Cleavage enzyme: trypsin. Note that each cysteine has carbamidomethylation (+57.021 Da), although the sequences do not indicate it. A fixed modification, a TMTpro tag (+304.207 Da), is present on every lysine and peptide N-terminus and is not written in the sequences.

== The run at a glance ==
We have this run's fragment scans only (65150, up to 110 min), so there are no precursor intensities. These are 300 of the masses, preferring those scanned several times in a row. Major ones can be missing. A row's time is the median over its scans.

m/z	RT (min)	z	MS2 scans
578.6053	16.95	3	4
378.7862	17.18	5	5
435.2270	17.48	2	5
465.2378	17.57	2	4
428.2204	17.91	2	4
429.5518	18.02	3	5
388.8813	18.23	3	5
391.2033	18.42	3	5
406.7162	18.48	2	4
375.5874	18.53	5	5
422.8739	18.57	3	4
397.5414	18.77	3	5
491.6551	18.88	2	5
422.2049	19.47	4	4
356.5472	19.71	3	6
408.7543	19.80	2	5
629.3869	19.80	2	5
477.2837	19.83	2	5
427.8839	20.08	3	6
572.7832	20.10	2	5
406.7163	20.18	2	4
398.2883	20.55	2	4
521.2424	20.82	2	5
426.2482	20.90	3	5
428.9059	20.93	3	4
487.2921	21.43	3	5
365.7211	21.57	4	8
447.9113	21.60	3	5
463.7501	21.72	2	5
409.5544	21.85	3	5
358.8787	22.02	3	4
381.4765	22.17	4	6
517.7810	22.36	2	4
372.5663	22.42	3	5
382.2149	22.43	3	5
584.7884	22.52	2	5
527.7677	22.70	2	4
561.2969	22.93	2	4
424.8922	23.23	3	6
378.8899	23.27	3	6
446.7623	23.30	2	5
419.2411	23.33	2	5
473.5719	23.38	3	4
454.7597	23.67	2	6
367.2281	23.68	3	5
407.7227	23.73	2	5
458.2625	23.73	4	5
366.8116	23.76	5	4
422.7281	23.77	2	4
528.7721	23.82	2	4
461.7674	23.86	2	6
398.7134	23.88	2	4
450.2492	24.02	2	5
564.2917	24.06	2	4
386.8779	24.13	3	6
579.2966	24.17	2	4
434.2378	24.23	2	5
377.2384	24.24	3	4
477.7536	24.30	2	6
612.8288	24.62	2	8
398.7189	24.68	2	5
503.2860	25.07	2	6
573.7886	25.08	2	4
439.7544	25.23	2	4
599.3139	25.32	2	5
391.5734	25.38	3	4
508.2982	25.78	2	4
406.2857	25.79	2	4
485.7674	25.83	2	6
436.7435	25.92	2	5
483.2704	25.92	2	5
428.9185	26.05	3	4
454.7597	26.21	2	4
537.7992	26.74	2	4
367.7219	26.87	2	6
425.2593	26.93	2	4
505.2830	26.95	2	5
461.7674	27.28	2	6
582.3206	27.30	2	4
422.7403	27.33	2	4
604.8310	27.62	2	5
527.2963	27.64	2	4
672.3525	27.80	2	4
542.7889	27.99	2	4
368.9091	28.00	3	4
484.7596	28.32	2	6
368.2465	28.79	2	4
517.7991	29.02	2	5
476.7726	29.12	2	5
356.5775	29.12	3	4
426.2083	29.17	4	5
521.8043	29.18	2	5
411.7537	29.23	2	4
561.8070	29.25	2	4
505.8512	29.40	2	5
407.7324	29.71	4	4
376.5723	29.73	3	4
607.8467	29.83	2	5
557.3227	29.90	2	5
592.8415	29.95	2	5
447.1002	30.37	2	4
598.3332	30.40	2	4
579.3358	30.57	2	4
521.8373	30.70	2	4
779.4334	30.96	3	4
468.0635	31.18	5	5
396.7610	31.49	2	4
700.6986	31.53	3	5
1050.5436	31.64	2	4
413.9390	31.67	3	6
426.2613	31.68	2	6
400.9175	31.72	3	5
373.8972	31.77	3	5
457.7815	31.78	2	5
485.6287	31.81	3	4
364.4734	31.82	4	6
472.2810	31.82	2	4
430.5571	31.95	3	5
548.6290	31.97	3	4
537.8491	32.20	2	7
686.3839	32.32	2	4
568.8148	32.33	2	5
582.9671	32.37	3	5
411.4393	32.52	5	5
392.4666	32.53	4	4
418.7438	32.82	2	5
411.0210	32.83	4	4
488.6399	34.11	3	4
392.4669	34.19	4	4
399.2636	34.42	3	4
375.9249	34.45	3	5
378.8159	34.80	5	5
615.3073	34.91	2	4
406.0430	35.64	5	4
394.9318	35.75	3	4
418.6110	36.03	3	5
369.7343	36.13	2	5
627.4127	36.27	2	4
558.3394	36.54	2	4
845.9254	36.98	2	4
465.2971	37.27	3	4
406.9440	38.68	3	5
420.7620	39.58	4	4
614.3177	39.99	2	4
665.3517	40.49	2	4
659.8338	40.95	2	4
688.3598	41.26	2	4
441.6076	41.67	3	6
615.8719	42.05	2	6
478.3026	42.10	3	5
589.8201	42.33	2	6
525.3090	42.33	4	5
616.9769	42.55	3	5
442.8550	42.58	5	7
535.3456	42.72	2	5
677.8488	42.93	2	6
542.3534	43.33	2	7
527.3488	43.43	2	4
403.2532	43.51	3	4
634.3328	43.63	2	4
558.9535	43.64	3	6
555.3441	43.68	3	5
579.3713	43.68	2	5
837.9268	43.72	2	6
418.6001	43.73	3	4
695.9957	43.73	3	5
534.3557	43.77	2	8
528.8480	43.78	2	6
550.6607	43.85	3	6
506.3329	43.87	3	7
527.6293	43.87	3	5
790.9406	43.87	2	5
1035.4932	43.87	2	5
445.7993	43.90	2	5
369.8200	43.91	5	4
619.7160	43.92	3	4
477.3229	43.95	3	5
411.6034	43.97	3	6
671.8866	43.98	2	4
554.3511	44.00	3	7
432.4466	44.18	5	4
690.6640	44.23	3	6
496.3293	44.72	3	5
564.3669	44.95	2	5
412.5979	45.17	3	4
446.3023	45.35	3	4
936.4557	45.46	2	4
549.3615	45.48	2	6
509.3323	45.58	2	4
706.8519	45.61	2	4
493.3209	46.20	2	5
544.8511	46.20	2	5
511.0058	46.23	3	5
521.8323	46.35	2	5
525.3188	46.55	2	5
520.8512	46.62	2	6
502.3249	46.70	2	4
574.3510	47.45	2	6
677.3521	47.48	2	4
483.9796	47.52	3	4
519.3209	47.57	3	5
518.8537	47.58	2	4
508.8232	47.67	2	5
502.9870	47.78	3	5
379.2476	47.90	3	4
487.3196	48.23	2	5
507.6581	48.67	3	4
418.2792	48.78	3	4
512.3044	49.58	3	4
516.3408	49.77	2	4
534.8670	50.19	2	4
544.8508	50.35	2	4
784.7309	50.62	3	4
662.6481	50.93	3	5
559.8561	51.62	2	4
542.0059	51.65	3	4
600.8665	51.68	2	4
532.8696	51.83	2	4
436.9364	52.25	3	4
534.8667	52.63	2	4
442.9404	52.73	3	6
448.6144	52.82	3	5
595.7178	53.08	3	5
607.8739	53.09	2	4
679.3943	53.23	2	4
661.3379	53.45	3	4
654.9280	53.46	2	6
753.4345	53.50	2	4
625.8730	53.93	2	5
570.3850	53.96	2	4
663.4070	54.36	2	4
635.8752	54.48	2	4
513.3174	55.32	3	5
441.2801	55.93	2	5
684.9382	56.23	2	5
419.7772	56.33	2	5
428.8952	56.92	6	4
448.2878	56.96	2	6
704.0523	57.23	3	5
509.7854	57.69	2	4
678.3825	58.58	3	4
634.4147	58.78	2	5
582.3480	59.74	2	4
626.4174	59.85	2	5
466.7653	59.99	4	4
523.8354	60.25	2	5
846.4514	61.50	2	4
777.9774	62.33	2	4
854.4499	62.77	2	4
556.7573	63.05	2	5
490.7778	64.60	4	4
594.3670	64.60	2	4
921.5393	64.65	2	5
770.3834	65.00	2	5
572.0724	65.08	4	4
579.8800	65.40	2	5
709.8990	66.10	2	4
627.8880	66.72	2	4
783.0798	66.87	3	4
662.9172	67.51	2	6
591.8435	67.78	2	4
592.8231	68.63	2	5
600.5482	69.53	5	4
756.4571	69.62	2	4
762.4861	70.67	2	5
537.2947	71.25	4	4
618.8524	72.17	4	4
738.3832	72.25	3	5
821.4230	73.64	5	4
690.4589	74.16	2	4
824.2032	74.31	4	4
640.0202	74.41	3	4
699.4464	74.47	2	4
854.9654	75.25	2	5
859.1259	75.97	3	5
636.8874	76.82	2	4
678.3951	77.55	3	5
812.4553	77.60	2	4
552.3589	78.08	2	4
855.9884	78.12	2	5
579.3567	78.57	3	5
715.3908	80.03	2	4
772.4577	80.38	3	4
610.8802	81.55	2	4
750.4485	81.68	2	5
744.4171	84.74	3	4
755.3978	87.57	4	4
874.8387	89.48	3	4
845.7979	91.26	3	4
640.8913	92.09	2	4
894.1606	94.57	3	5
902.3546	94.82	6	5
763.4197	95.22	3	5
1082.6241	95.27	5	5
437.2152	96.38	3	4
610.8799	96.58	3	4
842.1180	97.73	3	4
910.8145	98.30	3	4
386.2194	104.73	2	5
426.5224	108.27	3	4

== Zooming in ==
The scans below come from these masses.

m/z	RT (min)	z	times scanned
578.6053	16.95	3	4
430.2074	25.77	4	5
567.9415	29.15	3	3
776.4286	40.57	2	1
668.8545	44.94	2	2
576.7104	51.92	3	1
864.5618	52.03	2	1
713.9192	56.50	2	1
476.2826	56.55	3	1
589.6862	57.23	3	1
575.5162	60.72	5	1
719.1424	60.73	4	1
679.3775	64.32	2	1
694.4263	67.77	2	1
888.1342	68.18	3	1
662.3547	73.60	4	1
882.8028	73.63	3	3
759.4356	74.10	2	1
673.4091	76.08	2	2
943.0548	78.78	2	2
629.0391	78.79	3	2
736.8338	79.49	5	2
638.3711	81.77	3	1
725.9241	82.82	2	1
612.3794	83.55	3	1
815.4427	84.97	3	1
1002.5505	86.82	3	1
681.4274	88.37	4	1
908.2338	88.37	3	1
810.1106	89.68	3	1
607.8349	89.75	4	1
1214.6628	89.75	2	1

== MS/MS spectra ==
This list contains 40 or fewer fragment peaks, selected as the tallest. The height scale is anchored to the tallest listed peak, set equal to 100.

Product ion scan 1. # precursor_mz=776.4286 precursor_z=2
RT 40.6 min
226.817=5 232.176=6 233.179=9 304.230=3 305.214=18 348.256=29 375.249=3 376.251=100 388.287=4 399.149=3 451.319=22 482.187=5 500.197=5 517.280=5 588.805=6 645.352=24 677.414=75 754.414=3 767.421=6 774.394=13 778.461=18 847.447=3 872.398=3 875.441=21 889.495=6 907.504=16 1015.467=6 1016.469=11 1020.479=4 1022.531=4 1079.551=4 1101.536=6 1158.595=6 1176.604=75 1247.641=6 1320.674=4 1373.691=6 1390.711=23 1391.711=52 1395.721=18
Peaks accounted for: {"y1+ +K": 451.319, "y3+ +PE": 677.414, "y4+ +T": 778.461, "y5+ +E": 907.504, "y6+ +D": 1022.531, "y7+ +G": 1079.551, "y8+ +P": 1176.604, "y8++": 588.805, "b1+ +A": 376.251, "b4+ +PGD": 645.352, "b5+ +E": 774.394, "b6+ +T": 875.441, "b8+ +PE": 1101.536, "y5-H2O+": 889.495, "y8-H2O+": 1158.595, "a1+": 348.256, "a6+": 847.447, "p-H2O++": 767.421, "int(PGDE)": 399.149, "int(PGDET)": 500.197, "whole tag": 305.214}
Candidates, best first:
* APGDETPEK (confidence 99%)

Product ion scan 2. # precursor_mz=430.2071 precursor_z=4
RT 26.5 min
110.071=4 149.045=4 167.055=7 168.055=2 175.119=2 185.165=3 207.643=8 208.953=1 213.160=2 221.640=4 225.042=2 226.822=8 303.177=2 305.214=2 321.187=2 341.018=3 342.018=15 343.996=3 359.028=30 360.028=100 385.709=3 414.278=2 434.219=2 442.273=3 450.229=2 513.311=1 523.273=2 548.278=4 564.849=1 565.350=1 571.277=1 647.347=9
Peaks accounted for: {"y1+ +R": 175.119, "y2+ +Q": 303.177, "y3+ +M": 434.219, "y4+ +H": 571.277, "b1+ +H": 442.273, "b1++": 221.640, "b2+ +A": 513.311, "b3++ +Q": 321.187, "b4++ +E": 385.709, "b5++ +E": 450.229, "a1+": 414.278, "H immonium": 110.071, "whole tag": 305.214}
Candidates, best first:
* HAQEEM(+15.99)THMQR (confidence 90%)

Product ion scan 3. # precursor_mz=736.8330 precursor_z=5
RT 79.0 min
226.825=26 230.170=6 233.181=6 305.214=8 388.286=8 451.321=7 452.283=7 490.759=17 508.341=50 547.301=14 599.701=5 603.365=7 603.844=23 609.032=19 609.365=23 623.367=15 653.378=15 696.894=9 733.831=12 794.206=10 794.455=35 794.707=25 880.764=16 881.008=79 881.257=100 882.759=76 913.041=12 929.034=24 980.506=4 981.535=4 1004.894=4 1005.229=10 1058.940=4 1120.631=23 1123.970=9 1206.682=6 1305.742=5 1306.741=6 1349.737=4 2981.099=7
Peaks accounted for: {"y1+ +K": 451.321, "y2+ +G": 508.341, "b5+": 980.506, "b5++": 490.759, "b6++ +L": 547.301, "b7+ +L": 1206.682, "b7++": 603.844, "b8+ +V": 1305.742, "b8++": 653.378, "b9++ +S": 696.894, "b10++ +K": 913.041, "b10+++": 609.032, "whole tag": 305.214, "b10+++ isotope": 609.365, "b8+ isotope": 1306.741}
Candidates, best first:
* RENFELLVSKPTVVFKEENGK (confidence 90%)

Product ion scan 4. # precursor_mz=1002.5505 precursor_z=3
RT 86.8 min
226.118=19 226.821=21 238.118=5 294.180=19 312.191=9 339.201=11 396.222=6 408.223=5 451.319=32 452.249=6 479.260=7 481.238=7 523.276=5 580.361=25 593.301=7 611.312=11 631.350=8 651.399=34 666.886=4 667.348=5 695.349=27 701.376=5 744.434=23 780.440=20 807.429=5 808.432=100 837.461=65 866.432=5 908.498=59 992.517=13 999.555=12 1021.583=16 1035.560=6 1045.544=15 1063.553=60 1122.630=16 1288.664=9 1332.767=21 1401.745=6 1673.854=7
Peaks accounted for: {"y1+ +K": 451.319, "y2+ +E": 580.361, "y3+ +A": 651.399, "y4+ +E": 780.440, "y5+ +G": 837.461, "y6+ +A": 908.498, "y7+ +I": 1021.583, "y8+ +T": 1122.630, "y10+ +PL": 1332.767, "y10++": 666.886, "b1+ +M(+15.99)": 452.249, "b3+ +GW": 695.349, "b4+ +L": 808.432, "b6+ +PS": 992.517, "b7+ +A": 1063.553, "b9+ +PQ": 1288.664, "b10+ +L": 1401.745, "b13+ +GTN": 1673.854, "b3-CH4SO+": 631.350, "b4-CH4SO+": 744.434, "b7-CH4SO+": 999.555, "b7-H2O+": 1045.544, "a3+": 667.348, "a7+": 1035.560, "int(PQ)": 226.118, "int(PLT-H2O)": 294.180, "int(PLT)": 312.191, "int(PQL)": 339.201, "int(PQLG)": 396.222, "int(PSAPQ)": 481.238, "int(PQLGTN)": 611.312}
Candidates, best first:
* M(+15.99)GWLPSAPQLGTNPLTIAGEAEK (confidence 99%)

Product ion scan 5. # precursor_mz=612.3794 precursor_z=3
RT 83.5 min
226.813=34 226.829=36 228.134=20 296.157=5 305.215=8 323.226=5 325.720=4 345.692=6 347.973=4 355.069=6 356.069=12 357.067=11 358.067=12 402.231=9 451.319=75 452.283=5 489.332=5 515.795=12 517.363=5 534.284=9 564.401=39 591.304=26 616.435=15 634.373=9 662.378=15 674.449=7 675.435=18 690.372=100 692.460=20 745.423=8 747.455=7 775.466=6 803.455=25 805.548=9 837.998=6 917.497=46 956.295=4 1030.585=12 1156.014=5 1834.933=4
Peaks accounted for: {"y1+ +K": 451.319, "y2+ +I": 564.401, "y3+ +Q": 692.460, "y4+ +I": 805.548, "b2+ +ND": 534.284, "b3+ +G": 591.304, "b4+ +V": 690.372, "b5+ +I": 803.455, "b6+ +N": 917.497, "b7+ +L": 1030.585, "y3-H2O+": 674.449, "y3-NH3+": 675.435, "a4+": 662.378, "a5+": 775.466, "int(IN)": 228.134, "whole tag": 305.215}
Candidates, best first:
* NDGVINLIQIK (confidence 99%)

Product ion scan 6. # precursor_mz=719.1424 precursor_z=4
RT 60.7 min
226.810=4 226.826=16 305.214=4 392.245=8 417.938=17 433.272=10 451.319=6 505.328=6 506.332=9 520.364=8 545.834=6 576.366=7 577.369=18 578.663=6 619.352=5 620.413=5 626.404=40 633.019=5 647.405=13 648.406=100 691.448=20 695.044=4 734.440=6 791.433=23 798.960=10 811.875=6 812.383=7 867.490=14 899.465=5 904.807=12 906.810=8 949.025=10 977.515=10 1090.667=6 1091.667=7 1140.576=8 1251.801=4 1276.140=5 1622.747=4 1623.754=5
Peaks accounted for: {"y3++ +KKR": 520.364, "y5+ +PD": 1251.801, "y5++": 626.404, "y5+++": 417.938, "y7++ +TD": 734.440, "y8++ +E": 798.960, "y9++ +H": 867.490, "y9+++": 578.663, "y10++ +Y": 949.025, "y10+++": 633.019, "y11+++ +W": 695.044, "b1+ +Q": 433.272, "b2+ +W": 619.352, "b4+ +TA": 791.433, "b5+ +W": 977.515, "b6+ +Y": 1140.576, "b10+": 1622.747, "b10++": 811.875, "whole tag": 305.214, "b10++ isotope": 812.383, "b10+ isotope": 1623.754}
Candidates, best first:
* QWTAWYHETDPDKKR (confidence 99%)

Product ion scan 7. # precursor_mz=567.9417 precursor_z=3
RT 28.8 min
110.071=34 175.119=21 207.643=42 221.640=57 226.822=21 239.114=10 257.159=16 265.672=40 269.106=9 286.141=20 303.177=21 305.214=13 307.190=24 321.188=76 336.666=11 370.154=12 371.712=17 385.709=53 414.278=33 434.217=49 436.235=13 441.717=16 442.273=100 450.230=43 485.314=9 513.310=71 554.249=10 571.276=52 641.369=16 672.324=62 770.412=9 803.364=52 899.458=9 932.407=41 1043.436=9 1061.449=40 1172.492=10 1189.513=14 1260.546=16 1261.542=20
Against scan 2, the neutral mass is about 16.00 Da lighter. Shared peaks include that scan's b2+, b3++, b4++, b5++, y1+, y2+, y3+ and y4+.
Peaks accounted for: {"y1+ +R": 175.119, "y2+ +Q": 303.177, "y3+ +M": 434.217, "y4+ +H": 571.276, "y4++": 286.141, "y5+ +T": 672.324, "y5++": 336.666, "y6+ +M": 803.364, "y7+ +E": 932.407, "y8+ +E": 1061.449, "y9+ +Q": 1189.513, "y10+ +A": 1260.546, "b1+ +H": 442.273, "b1++": 221.640, "b2+ +A": 513.310, "b2++": 257.159, "b3+ +Q": 641.369, "b3++": 321.188, "b4+ +E": 770.412, "b4++": 385.709, "b5+ +E": 899.458, "b5++": 450.230, "y4-NH3+": 554.249, "y8-H2O+": 1043.436, "y9-NH3+": 1172.492, "b5-NH3++": 441.717, "a1+": 414.278, "a2+": 485.314, "int(TH)": 239.114, "int(HM)": 269.106, "int(MTH)": 370.154, "H immonium": 110.071, "whole tag": 305.214, "y10+ isotope": 1261.542}
Candidates, best first:
* HAQEEMTHMQR (confidence 99%)

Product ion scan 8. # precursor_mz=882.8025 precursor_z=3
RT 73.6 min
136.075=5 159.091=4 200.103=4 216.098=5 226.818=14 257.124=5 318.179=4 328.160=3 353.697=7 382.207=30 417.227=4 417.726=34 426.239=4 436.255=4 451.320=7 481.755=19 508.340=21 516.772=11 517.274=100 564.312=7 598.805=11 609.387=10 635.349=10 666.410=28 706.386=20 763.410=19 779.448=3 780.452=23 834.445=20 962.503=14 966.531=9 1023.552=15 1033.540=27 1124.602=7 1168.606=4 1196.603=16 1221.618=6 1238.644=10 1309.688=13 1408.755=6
Peaks accounted for: {"y1+ +K": 451.320, "y2+ +G": 508.340, "y3+ +T": 609.387, "y4+ +G": 666.410, "y5+ +N": 780.452, "y6+ +W": 966.531, "y7+ +G": 1023.552, "y8+ +T": 1124.602, "y9+ +N": 1238.644, "b1+ +M": 436.255, "b2+ +Q": 564.312, "b3+ +A": 635.349, "b4+ +A": 706.386, "b5+ +G": 763.410, "b6+ +A": 834.445, "b7+ +Q": 962.503, "b8+ +A": 1033.540, "b9+ +Y": 1196.603, "b10+ +L": 1309.688, "b11+ +V": 1408.755, "y9-NH3+": 1221.618, "a9+": 1168.606, "int(QA)": 200.103, "int(NT)": 216.098, "int(GAQ)": 257.124, "int(QAAG)": 328.160, "Y immonium": 136.075, "W immonium": 159.091}
Candidates, best first:
* MQAAGAQAYLVNTGWNGTGK (confidence 99%)

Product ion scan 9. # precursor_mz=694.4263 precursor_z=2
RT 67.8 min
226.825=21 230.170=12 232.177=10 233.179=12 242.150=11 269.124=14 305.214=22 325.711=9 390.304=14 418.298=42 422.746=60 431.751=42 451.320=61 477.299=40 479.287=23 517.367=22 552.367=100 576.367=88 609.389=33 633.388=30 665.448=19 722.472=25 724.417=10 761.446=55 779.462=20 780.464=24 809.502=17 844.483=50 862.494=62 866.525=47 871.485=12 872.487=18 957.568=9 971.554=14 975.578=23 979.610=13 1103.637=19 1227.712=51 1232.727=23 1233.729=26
Peaks accounted for: {"y1+ +K": 451.320, "y2+ +T": 552.367, "y3+ +G": 609.389, "y4+ +D": 724.417, "y5+ +F": 871.485, "b1+ +L": 418.298, "b2+ +V": 517.367, "b4+ +FD": 779.462, "b4-H2O+": 761.446, "a1+": 390.304, "whole tag": 305.214}
Candidates, best first:
* LVFDGTK (confidence 99%)

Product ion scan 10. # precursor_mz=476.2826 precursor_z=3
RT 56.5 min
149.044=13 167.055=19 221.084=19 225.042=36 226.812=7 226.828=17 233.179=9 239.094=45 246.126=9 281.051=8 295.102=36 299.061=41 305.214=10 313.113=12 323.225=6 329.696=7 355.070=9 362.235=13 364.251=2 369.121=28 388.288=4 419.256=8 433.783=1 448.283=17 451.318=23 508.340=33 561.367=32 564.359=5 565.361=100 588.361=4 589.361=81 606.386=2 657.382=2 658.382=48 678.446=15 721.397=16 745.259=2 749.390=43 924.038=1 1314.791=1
Peaks accounted for: {"y1+ +K": 451.318, "y2+ +G": 508.340, "y3+ +G": 565.361, "y4+ +L": 678.446, "b1+ +G": 362.235, "b2+ +G": 419.256, "b4+ +GL": 589.361, "b5+ +C": 749.390, "a3+": 448.283, "a4+": 561.367, "a5+": 721.397, "whole tag": 305.214}
Candidates, best first:
* GGGLCLGGK (confidence 99%)

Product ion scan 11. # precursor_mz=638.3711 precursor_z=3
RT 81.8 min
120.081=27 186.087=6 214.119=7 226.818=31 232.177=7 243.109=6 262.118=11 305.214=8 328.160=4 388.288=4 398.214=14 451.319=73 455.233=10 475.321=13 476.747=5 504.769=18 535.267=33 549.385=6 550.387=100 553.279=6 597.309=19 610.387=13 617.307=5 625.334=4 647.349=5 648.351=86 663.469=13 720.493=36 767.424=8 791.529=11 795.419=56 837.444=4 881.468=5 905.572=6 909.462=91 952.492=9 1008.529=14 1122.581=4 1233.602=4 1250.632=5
Peaks accounted for: {"y1+ +K": 451.319, "y2+ +V": 550.387, "y3+ +I": 663.469, "y4+ +G": 720.493, "y5+ +A": 791.529, "y6+ +N": 905.572, "b2+ +S(+27.99)D": 535.267, "b3+ +L": 648.351, "b4+ +F": 795.419, "b5+ +N": 909.462, "b6+ +V": 1008.529, "b7+ +N": 1122.581, "b9+ +AG": 1250.632, "b9-NH3+": 1233.602, "a4+": 767.424, "a5+": 881.468, "int(NA)": 186.087, "int(NV)": 214.119, "int(NAG)": 243.109, "int(FN)": 262.118, "int(NVN)": 328.160, "F immonium": 120.081, "whole tag": 305.214}
Candidates, best first:
* S(+27.99)DLFNVNAGIVK (confidence 90%)

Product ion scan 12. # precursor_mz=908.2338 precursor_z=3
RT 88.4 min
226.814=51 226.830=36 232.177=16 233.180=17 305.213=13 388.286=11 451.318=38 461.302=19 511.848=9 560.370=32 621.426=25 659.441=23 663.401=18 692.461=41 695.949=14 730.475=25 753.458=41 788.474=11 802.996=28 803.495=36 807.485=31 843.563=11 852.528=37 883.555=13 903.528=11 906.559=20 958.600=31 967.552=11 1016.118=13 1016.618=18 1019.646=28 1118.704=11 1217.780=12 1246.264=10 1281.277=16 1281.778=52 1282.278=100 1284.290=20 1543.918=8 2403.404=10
Peaks accounted for: {"y1+ +K": 451.318, "y3+ +GL": 621.426, "y4+ +A": 692.461, "y5+ +D": 807.485, "y6+ +V": 906.559, "y7+ +L": 1019.646, "y8+ +V": 1118.704, "y9+ +V": 1217.780, "b2+ +GV": 461.302, "b3+ +V": 560.370, "b4+ +V": 659.441, "b5+ +A": 730.475, "b6+ +I": 843.563, "b7+ +D": 958.600, "b8++ +K": 695.949, "b9++ +D": 753.458, "b10++ +V": 802.996, "b11++ +V": 852.528, "b14++ +LVD": 1016.118, "whole tag": 305.213, "b10++ isotope": 803.495, "b14++ isotope": 1016.618}
Candidates, best first:
* GVVVAIDKDVVLVDAGLK (confidence 99%)

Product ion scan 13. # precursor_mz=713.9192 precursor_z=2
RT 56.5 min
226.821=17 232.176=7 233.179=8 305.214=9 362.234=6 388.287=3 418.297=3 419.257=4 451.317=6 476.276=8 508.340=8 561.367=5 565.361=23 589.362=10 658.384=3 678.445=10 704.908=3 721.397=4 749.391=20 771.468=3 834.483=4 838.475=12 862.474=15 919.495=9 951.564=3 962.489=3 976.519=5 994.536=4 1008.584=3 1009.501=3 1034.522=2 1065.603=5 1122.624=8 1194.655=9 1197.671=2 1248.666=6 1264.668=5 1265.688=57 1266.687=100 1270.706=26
Same neutral mass as scan 10, in a different charge state and at about the same time. Shared peaks include that scan's b1+, b2+, b4+, b5+, y1+, y2+, y3+ and y4+.
Peaks accounted for: {"y1+ +K": 451.317, "y2+ +G": 508.340, "y3+ +G": 565.361, "y4+ +L": 678.445, "y5+ +C": 838.475, "y6+ +L": 951.564, "y7+ +G": 1008.584, "y8+ +G": 1065.603, "b1+ +G": 362.234, "b2+ +G": 419.257, "b3+ +G": 476.276, "b4+ +L": 589.362, "b5+ +C": 749.391, "b6+ +L": 862.474, "b7+ +G": 919.495, "b8+ +G": 976.519, "a4+": 561.367, "a5+": 721.397, "a6+": 834.483, "p-H2O++": 704.908, "whole tag": 305.214}
Candidates, best first:
* GGGLCLGGK (confidence 99%)

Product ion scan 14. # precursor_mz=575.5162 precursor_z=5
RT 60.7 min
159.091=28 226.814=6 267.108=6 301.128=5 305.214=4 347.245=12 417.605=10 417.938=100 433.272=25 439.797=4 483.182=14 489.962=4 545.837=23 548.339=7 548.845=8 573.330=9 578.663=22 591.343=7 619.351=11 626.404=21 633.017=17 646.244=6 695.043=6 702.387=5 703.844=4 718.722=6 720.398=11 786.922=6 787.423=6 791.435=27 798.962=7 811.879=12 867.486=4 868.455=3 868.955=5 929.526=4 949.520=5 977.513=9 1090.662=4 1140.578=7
The same neutral mass as scan 6, in a different charge state and at about the same time. Recurring here: scan 6's b10++, y5++, y5+++, y8++, y9++, y9+++, y10+++ and y11+++.
Peaks accounted for: {"y3+++ +KKR": 347.245, "y5++ +PD": 626.404, "y5+++": 417.938, "y7+++ +TD": 489.962, "y8++ +E": 798.962, "y9++ +H": 867.486, "y9+++": 578.663, "y10+++ +Y": 633.017, "y11+++ +W": 695.043, "y12+++ +A": 718.722, "b1+ +Q": 433.272, "b2+ +W": 619.351, "b3+ +T": 720.398, "b4+ +A": 791.435, "b5+ +W": 977.513, "b6+ +Y": 1140.578, "b8++ +HE": 703.844, "b10++ +TD": 811.879, "b3-H2O+": 702.387, "a5+": 949.520, "int(HE)": 267.108, "int(YH)": 301.128, "int(HETD)": 483.182, "W immonium": 159.091, "whole tag": 305.214}
Candidates, best first:
* QWTAWYHETDPDKKR (confidence 99%)

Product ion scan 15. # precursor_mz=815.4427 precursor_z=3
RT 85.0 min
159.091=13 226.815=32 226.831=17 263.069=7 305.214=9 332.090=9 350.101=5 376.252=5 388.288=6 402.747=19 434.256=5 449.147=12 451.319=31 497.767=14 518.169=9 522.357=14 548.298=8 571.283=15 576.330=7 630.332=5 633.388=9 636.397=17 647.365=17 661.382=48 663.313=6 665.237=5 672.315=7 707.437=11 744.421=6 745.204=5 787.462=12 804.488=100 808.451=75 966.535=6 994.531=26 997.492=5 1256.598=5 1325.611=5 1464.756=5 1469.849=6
Peaks accounted for: {"y1+ +K": 451.319, "y2+ +A": 522.357, "y3+ +N": 636.397, "y4+ +A": 707.437, "y5+ +P": 804.488, "y5++": 402.747, "b1+ +E": 434.256, "b3+ +GG": 548.298, "b4+ +I": 661.382, "b5+ +F": 808.451, "b6+ +W": 994.531, "b8+ +M(+15.99)D": 1256.598, "y5-NH3+": 787.462, "b9-H2O+": 1325.611, "a4+": 633.388, "a6+": 966.535, "int(M(+15.99)D)": 263.069, "int(M(+15.99)DS-H2O)": 332.090, "int(M(+15.99)DS)": 350.101, "int(WM(+15.99)D)": 449.147, "W immonium": 159.091, "whole tag": 305.214}
Candidates, best first:
* EGGIFWM(+15.99)DSLAIPANAK (confidence 99%)

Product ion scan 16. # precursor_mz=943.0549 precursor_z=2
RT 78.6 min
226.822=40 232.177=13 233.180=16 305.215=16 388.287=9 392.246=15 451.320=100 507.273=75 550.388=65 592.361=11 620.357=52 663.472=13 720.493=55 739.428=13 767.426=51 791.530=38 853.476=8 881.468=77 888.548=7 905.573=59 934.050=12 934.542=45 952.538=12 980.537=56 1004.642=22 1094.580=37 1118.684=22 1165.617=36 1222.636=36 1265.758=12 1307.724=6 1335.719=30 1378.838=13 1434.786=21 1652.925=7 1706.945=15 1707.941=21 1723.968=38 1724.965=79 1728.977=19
Relative to scan 11, the neutral mass is about 28.00 Da lighter. The peaks in common include scan 11's y1+, y2+, y3+, y4+, y5+ and y6+. Moved by the same mass: that scan's b2+ to 507.273, b3+ to 620.357, b4+ to 767.426, b5+ to 881.468, b6+ to 980.537.
Peaks accounted for: {"y1+ +K": 451.320, "y2+ +V": 550.388, "y3+ +I": 663.472, "y4+ +G": 720.493, "y5+ +A": 791.530, "y6+ +N": 905.573, "y7+ +V": 1004.642, "y8+ +N": 1118.684, "y9+ +F": 1265.758, "y10+ +L": 1378.838, "b1+ +S": 392.246, "b2+ +D": 507.273, "b3+ +L": 620.357, "b4+ +F": 767.426, "b5+ +N": 881.468, "b6+ +V": 980.537, "b7+ +N": 1094.580, "b8+ +A": 1165.617, "b9+ +G": 1222.636, "b10+ +I": 1335.719, "b11+ +V": 1434.786, "y6-NH3+": 888.548, "a3+": 592.361, "a4+": 739.428, "a5+": 853.476, "a6+": 952.538, "a10+": 1307.724, "p-H2O++": 934.050, "p-NH3++": 934.542, "whole tag": 305.215}
Candidates, best first:
* SDLFNVNAGIVK (confidence 99%)

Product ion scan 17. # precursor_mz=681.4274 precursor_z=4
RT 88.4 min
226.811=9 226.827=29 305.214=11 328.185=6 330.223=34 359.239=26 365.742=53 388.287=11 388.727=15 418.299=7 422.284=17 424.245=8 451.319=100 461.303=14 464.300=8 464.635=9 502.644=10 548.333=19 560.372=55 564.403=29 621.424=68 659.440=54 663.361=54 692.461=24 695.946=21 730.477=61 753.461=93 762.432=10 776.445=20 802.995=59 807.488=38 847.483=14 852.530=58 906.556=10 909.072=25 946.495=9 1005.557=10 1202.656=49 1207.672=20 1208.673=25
Same neutral mass as scan 12, at another charge and at about the same time. Shared peaks include that scan's b9++, b10++, b11++, y1+, y3+, y4+, y5+ and y6+.
Peaks accounted for: {"y1+ +K": 451.319, "y2+ +L": 564.403, "y3+ +G": 621.424, "y4+ +A": 692.461, "y5+ +D": 807.488, "y6+ +V": 906.556, "b2+ +GV": 461.303, "b3+ +V": 560.372, "b4+ +V": 659.440, "b5+ +A": 730.477, "b8++ +IDK": 695.946, "b9++ +D": 753.461, "b10++ +V": 802.995, "b11++ +V": 852.530, "b12++ +L": 909.072, "int(LVD)": 328.185, "int(DK)": 548.333, "int(DKD)": 663.361, "int(DKDV)": 762.432, "int(IDKD)": 776.445, "whole tag": 305.214}
Candidates, best first:
* GVVVAIDKDVVLVDAGLK (confidence 99%)

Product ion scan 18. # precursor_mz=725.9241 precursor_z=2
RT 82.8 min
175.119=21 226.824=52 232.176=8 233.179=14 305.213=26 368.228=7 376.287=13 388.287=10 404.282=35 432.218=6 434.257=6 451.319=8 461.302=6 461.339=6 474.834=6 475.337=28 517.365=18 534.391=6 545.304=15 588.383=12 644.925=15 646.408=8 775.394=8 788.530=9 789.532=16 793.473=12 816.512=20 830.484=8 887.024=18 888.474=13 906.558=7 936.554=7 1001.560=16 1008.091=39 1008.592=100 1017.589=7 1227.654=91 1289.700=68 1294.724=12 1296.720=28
Peaks accounted for: {"y1+ +R": 175.119, "y8+": 1017.589, "b1+ +E": 434.257, "b3+ +IV": 646.408, "b4+ +F": 793.473, "b5+ +I": 906.558, "y3-NH3+": 368.228, "whole tag": 305.213}
Candidates, best first:
* EIVFICPLR (confidence 90%)
Probable second peptide in the scan: VLKPELLTEIAGER/3 at m/z 726.11, with y4+ 432.218, b2+ 517.365, y5+ 545.304, y7+ 775.394, y8+ 888.474, y9+ 1001.560, y11+ 1227.654

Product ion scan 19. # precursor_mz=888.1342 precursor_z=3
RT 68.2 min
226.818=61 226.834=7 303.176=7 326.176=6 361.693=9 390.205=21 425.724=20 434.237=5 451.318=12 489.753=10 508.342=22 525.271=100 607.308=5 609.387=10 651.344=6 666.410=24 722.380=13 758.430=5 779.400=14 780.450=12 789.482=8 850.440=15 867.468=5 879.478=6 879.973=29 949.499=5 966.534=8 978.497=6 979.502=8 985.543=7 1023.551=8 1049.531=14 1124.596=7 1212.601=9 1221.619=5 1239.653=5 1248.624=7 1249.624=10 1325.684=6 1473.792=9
Compared with scan 8, the neutral mass is about 16.00 Da heavier. Shared peaks include that scan's y1+, y2+, y3+, y4+, y5+, y6+, y7+ and y8+. Moved by the same mass: that scan's b3+ to 651.344, b4+ to 722.380, b5+ to 779.400, b6+ to 850.440, b7+ to 978.497.
Peaks accounted for: {"y1+ +K": 451.318, "y2+ +G": 508.342, "y3+ +T": 609.387, "y4+ +G": 666.410, "y5+ +N": 780.450, "y6+ +W": 966.534, "y7+ +G": 1023.551, "y8+ +T": 1124.596, "b3+ +M(+15.99)QA": 651.344, "b4+ +A": 722.380, "b5+ +G": 779.400, "b6+ +A": 850.440, "b7+ +Q": 978.497, "b8+ +A": 1049.531, "b9+ +Y": 1212.601, "b10+ +L": 1325.684, "y6-NH3+": 949.499, "y9-NH3+": 1221.619, "b8-CH4SO+": 985.543}
Candidates, best first:
* M(+15.99)QAAGAQAYLVNTGWNGTGK (confidence 99%)

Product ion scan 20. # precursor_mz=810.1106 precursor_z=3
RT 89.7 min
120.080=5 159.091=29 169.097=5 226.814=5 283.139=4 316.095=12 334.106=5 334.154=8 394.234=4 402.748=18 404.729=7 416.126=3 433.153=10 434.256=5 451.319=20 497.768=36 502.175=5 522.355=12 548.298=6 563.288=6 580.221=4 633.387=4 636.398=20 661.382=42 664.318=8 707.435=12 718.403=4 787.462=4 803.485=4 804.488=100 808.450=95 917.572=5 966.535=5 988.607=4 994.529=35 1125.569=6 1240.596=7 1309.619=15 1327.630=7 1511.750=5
Compared with scan 15, the neutral mass is about 16.00 Da lighter. Shared peaks include scan 15's b5+, b6+, y1+, y2+, y3+, y4+, y5+ and y5++. Moved by the same mass: that scan's b8+ to 1240.596.
Peaks accounted for: {"y1+ +K": 451.319, "y2+ +A": 522.355, "y3+ +N": 636.398, "y4+ +A": 707.435, "y5+ +P": 804.488, "y5++": 402.748, "y6+ +I": 917.572, "y7+ +A": 988.607, "b1+ +E": 434.256, "b3+ +GG": 548.298, "b4+ +I": 661.382, "b5+ +F": 808.450, "b6+ +W": 994.529, "b7+ +M": 1125.569, "b8+ +D": 1240.596, "b9+ +S": 1327.630, "b11+ +LA": 1511.750, "y5-NH3+": 787.462, "y5-NH3++": 394.234, "b9-H2O+": 1309.619, "a4+": 633.387, "a6+": 966.535, "int(PA)": 169.097, "int(PAN)": 283.139, "int(MDS-H2O)": 316.095, "int(MDS)": 334.106, "int(FW)": 334.154, "int(WMD)": 433.153, "int(FWMD)": 580.221, "F immonium": 120.080, "W immonium": 159.091}
Candidates, best first:
* EGGIFWMDSLAIPANAK (confidence 99%)

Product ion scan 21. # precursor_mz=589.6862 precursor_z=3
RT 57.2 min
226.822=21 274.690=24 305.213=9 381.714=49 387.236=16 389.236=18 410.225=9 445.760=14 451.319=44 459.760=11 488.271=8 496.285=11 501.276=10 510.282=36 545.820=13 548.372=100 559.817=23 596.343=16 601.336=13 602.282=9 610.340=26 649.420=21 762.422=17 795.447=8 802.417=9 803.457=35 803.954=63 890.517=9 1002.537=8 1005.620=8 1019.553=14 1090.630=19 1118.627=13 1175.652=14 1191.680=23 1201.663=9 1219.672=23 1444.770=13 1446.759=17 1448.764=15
Peaks accounted for: {"y1+ +K": 451.319, "y2+ +P": 548.372, "y2++": 274.690, "y3+ +T": 649.420, "y7+": 1005.620, "b3+ +RWN(+0.98)": 762.422, "b3++": 381.714, "b4++ +G": 410.225, "b5++ +V": 459.760, "b6+ +T": 1019.553, "b6++": 510.282, "b7+ +V": 1118.627, "b7++": 559.817, "b8+ +T": 1219.672, "b8++": 610.340, "b4-NH3+": 802.417, "b6-NH3+": 1002.537, "b6-H2O++": 501.276, "b8-H2O+": 1201.663, "b8-H2O++": 601.336, "a7+": 1090.630, "a8+": 1191.680, "whole tag": 305.213}
Candidates, best first:
* RWN(+0.98)GVTVTPK (confidence 98%)

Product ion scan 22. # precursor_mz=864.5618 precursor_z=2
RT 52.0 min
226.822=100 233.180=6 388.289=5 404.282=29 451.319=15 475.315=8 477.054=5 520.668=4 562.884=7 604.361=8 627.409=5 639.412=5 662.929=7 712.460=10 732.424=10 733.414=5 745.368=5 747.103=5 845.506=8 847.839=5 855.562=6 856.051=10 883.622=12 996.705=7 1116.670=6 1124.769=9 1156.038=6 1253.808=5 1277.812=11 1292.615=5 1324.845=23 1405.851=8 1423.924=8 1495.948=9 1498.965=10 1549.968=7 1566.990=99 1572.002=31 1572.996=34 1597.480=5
Peaks accounted for: {"y1+ +K": 451.319, "y2+ +K": 883.622, "y3+ +L": 996.705, "y4+ +Q": 1124.769, "y4++": 562.884, "y5+ +E": 1253.808, "y5++": 627.409, "y6+ +A": 1324.845, "y6++": 662.929, "b1+ +V": 404.282, "b2+ +A": 475.315, "b3+ +E": 604.361, "b4+ +Q": 732.424, "b5+ +L": 845.506, "b6+ +K": 1277.812, "b6++": 639.412, "p-H2O++": 855.562, "p-NH3++": 856.051}
Candidates, best first:
* VAEQLKK (confidence 99%)

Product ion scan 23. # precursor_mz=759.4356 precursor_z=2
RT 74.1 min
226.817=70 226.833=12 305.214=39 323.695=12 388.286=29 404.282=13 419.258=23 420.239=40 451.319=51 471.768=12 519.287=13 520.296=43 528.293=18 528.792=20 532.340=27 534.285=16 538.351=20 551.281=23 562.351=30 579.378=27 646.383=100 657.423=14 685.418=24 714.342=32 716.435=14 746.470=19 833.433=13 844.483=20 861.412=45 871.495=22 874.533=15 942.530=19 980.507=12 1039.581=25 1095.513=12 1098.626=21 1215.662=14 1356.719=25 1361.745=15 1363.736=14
Peaks accounted for: {"y1+ +K": 451.319, "y2+ +S": 538.351, "y3+ +F": 685.418, "y4+ +W": 871.495, "y6+ +NI": 1098.626, "b1+ +N(+0.98)": 420.239, "b2+ +N": 534.285, "b4+ +IW": 833.433, "b5+ +F": 980.507, "whole tag": 305.214}
Candidates, best first:
* N(+0.98)NIWFSK (confidence 98%)

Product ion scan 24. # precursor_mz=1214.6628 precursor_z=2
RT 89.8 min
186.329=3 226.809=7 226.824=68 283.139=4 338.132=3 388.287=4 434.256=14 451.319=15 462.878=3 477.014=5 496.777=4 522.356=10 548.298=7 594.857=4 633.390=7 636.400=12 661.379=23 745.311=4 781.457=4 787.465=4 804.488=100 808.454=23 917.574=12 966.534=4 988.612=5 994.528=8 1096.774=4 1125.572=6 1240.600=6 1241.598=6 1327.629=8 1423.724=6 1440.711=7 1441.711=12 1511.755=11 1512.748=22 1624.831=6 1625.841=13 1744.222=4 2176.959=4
Same neutral mass as scan 20, at another charge and at about the same time. Shared peaks include scan 20's b9+, b11+, y1+, y2+, y3+, y5+, y6+ and y7+.
Peaks accounted for: {"y1+ +K": 451.319, "y2+ +A": 522.356, "y3+ +N": 636.400, "y5+ +PA": 804.488, "y6+ +I": 917.574, "y7+ +A": 988.612, "b1+ +E": 434.256, "b3+ +GG": 548.298, "b4+ +I": 661.379, "b5+ +F": 808.454, "b6+ +W": 994.528, "b7+ +M": 1125.572, "b8+ +D": 1240.600, "b9+ +S": 1327.629, "b10+ +L": 1440.711, "b11+ +A": 1511.755, "b12+ +I": 1624.831, "y5-NH3+": 787.465, "a4+": 633.390, "a6+": 966.534, "int(PAN)": 283.139, "b8+ isotope": 1241.598, "b10+ isotope": 1441.711}
Candidates, best first:
* EGGIFWMDSLAIPANAK (confidence 99%)

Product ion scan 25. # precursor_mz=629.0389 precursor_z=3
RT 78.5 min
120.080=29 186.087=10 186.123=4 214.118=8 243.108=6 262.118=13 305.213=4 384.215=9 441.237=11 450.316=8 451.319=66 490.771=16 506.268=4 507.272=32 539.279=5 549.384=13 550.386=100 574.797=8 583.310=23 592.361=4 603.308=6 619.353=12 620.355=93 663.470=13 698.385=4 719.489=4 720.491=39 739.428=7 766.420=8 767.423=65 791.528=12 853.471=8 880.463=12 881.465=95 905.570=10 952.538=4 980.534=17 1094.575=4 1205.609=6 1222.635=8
The same neutral mass as scan 16, at another charge and at about the same time. Shared peaks include that scan's b7+, b9+, y1+, y2+, y3+, y4+, y5+ and y6+.
Peaks accounted for: {"y1+ +K": 451.319, "y2+ +V": 550.386, "y3+ +I": 663.470, "y4+ +G": 720.491, "y5+ +A": 791.528, "y6+ +N": 905.570, "b2+ +SD": 507.272, "b3+ +L": 620.355, "b4+ +F": 767.423, "b5+ +N": 881.465, "b6+ +V": 980.534, "b7+ +N": 1094.575, "b9+ +AG": 1222.635, "b9-NH3+": 1205.609, "a3+": 592.361, "a4+": 739.428, "a5+": 853.471, "a6+": 952.538, "int(NA)": 186.087, "int(NV-CO)": 186.123, "int(NV)": 214.118, "int(NAG)": 243.108, "int(FN)": 262.118, "F immonium": 120.080, "whole tag": 305.213}
Candidates, best first:
* SDLFNVNAGIVK (confidence 99%)

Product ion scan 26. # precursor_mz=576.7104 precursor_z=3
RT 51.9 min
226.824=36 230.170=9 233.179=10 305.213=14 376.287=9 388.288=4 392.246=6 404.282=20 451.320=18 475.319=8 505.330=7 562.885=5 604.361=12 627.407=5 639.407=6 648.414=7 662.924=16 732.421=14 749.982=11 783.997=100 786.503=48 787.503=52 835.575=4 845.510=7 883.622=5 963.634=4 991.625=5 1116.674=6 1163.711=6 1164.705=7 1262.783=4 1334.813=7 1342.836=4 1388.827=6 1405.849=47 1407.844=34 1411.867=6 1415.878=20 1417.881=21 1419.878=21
Same neutral mass as scan 22, in a different charge state and at about the same time. The peaks in common include scan 22's b4+, b5+, b6++, y1+, y2+, y4++, y5++ and y6++.
Peaks accounted for: {"y1+ +K": 451.320, "y2+ +K": 883.622, "y4++ +QL": 562.885, "y5++ +E": 627.407, "y6++ +A": 662.924, "b1+ +V": 404.282, "b2+ +A": 475.319, "b3+ +E": 604.361, "b4+ +Q": 732.421, "b5+ +L": 845.510, "b6++ +K": 639.407, "a1+": 376.287, "whole tag": 305.213}
Candidates, best first:
* VAEQLKK (confidence 99%)

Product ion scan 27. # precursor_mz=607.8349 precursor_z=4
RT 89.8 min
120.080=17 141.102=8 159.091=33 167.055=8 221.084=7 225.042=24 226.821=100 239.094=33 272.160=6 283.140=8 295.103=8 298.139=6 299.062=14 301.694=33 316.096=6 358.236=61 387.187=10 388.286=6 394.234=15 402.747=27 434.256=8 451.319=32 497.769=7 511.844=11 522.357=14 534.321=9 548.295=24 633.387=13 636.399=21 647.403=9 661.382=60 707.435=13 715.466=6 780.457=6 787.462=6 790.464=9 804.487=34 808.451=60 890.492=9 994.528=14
Same neutral mass as scan 20, at another charge and at about the same time. Shared peaks include scan 20's b5+, b6+, y1+, y2+, y3+, y4+, y5+ and y5++.
Peaks accounted for: {"y1+ +K": 451.319, "y2+ +A": 522.357, "y3+ +N": 636.399, "y4+ +A": 707.435, "y5+ +P": 804.487, "y5++": 402.747, "b1+ +E": 434.256, "b3+ +GG": 548.295, "b4+ +I": 661.382, "b5+ +F": 808.451, "b6+ +W": 994.528, "y5-NH3+": 787.462, "y5-NH3++": 394.234, "a4+": 633.387, "a5+": 780.457, "int(SLA)": 272.160, "int(PAN)": 283.140, "int(DSLA)": 387.187, "F immonium": 120.080, "W immonium": 159.091}
Candidates, best first:
* EGGIFWMDSLAIPANAK (confidence 99%)

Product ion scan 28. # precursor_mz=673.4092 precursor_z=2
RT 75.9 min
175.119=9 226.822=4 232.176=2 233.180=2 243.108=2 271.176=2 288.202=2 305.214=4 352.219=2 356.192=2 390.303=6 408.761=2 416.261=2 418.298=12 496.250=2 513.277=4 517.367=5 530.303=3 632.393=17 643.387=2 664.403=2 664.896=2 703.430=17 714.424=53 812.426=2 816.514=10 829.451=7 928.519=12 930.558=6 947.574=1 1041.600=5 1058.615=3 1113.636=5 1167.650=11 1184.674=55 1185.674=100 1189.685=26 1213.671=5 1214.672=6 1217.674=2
Peaks accounted for: {"y1+ +R": 175.119, "y2+ +L": 288.202, "y3+ +Q": 416.261, "y4+ +N": 530.303, "y5+ +I": 643.387, "y6+ +A": 714.424, "y7+ +D": 829.451, "y8+ +V": 928.519, "b1+ +L": 418.298, "b2+ +V": 517.367, "b3+ +D": 632.393, "b4+ +A": 703.430, "b5+ +I": 816.514, "b6+ +N": 930.558, "b7+ +Q": 1058.615, "y2-NH3+": 271.176, "y4-NH3+": 513.277, "y7-NH3+": 812.426, "a1+": 390.303, "p-H2O++": 664.403, "p-NH3++": 664.896, "int(NQ)": 243.108, "int(INQ)": 356.192, "whole tag": 305.214}
Candidates, best first:
* LVDAINQLR (confidence 99%)

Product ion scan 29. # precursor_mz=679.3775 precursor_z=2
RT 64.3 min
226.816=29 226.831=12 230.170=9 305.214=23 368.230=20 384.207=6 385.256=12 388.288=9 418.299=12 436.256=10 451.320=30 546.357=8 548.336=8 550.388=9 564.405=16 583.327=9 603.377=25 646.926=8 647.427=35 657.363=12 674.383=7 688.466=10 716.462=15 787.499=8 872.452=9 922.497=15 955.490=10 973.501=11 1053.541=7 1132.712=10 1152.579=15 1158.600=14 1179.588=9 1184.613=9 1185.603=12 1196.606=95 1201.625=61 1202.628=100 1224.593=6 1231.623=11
Peaks accounted for: {"y3+ +PLR": 385.256, "y6+ +TST": 674.383, "y8+ +FT": 922.497, "b1+ +M": 436.256, "b2+ +F": 583.327, "b5+ +TTS": 872.452, "b6+ +T": 973.501, "y3-NH3+": 368.230, "y6-NH3+": 657.363, "b6-H2O+": 955.490, "whole tag": 305.214}
Candidates, best first:
* MFTTSTPLR (confidence 99%)

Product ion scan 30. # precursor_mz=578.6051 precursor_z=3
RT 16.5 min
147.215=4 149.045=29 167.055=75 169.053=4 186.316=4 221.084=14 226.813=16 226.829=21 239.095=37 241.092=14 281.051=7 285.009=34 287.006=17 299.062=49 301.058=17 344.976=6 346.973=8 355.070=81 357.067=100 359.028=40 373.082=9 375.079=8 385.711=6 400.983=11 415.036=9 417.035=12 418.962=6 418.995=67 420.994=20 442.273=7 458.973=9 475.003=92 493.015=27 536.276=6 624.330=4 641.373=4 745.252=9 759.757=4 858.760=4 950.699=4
Against scan 7, this peptide measures about 31.99 Da heavier. Recurring here: that scan's b1+, b3+ and b4++.
Peaks accounted for: {"b1+ +H": 442.273, "b3+ +AQ": 641.373, "b4++ +E": 385.711}
Candidates, best first:
* HAQEEM(+15.99)THM(+15.99)QR (confidence 90%)

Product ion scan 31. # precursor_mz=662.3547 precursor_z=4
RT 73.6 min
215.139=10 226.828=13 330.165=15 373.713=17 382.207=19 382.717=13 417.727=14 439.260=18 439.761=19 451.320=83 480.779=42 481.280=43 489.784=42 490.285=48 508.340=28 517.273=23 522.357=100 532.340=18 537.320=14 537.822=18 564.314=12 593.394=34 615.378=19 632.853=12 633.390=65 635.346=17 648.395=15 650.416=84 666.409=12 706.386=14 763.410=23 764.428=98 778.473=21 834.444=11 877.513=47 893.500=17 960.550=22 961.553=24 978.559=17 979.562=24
Same neutral mass as scan 8, in a different charge state and at about the same time. Shared peaks include scan 8's b2+, b3+, b4+, b5+, b6+, y1+, y2+ and y4+.
Peaks accounted for: {"y1+ +K": 451.320, "y2+ +G": 508.340, "y4+ +GT": 666.409, "b2+ +MQ": 564.314, "b3+ +A": 635.346, "b4+ +A": 706.386, "b5+ +G": 763.410, "b6+ +A": 834.444, "y4-H2O+": 648.395}
Candidates, best first:
* MQAAGAQAYLVNTGWNGTGK (confidence 90%)

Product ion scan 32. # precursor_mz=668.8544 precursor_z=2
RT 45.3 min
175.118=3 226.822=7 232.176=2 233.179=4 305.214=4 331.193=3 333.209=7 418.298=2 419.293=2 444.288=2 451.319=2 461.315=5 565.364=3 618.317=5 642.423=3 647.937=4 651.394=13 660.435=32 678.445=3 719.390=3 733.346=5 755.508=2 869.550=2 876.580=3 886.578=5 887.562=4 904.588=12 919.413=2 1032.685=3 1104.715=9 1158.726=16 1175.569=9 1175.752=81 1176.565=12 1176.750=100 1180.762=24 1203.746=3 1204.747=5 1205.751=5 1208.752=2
Peaks accounted for: {"y1+ +R": 175.118, "y5+": 618.317, "y6+ +D": 733.346, "y8+ +AD": 919.413, "b1+ +I": 418.298, "b4+ +ADD": 719.390, "whole tag": 305.214}
Candidates, best first:
* IADDQ(+0.98)NSLR (confidence 50%)
* IADDQN(+0.98)SLR (confidence 20%)
Positional isomers that this scan does not fully resolve.

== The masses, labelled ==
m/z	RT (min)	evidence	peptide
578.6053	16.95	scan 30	HAQEEM(+15.99)THM(+15.99)QR
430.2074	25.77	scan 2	HAQEEM(+15.99)THMQR
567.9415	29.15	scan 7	HAQEEMTHMQR
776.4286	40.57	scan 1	APGDETPEK
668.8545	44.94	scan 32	IADDQ(+0.98)NSLR (only a guess)
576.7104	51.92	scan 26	VAEQLKK
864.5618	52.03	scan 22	VAEQLKK
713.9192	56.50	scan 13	GGGLCLGGK
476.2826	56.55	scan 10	GGGLCLGGK
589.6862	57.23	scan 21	RWN(+0.98)GVTVTPK
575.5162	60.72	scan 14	QWTAWYHETDPDKKR
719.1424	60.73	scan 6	QWTAWYHETDPDKKR
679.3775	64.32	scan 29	MFTTSTPLR
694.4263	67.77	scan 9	LVFDGTK
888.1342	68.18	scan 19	M(+15.99)QAAGAQAYLVNTGWNGTGK
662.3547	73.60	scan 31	MQAAGAQAYLVNTGWNGTGK
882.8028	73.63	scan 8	MQAAGAQAYLVNTGWNGTGK
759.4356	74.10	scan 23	N(+0.98)NIWFSK
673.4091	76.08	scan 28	LVDAINQLR
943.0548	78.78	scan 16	SDLFNVNAGIVK
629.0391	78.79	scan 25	SDLFNVNAGIVK
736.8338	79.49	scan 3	RENFELLVSKPTVVFKEENGK
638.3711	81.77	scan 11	S(+27.99)DLFNVNAGIVK
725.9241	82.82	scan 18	EIVFICPLR
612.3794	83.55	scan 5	NDGVINLIQIK
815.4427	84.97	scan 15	EGGIFWM(+15.99)DSLAIPANAK
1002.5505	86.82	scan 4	M(+15.99)GWLPSAPQLGTNPLTIAGEAEK
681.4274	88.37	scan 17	GVVVAIDKDVVLVDAGLK
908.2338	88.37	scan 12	GVVVAIDKDVVLVDAGLK
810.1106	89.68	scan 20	EGGIFWMDSLAIPANAK
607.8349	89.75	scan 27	EGGIFWMDSLAIPANAK
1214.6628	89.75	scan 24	EGGIFWMDSLAIPANAK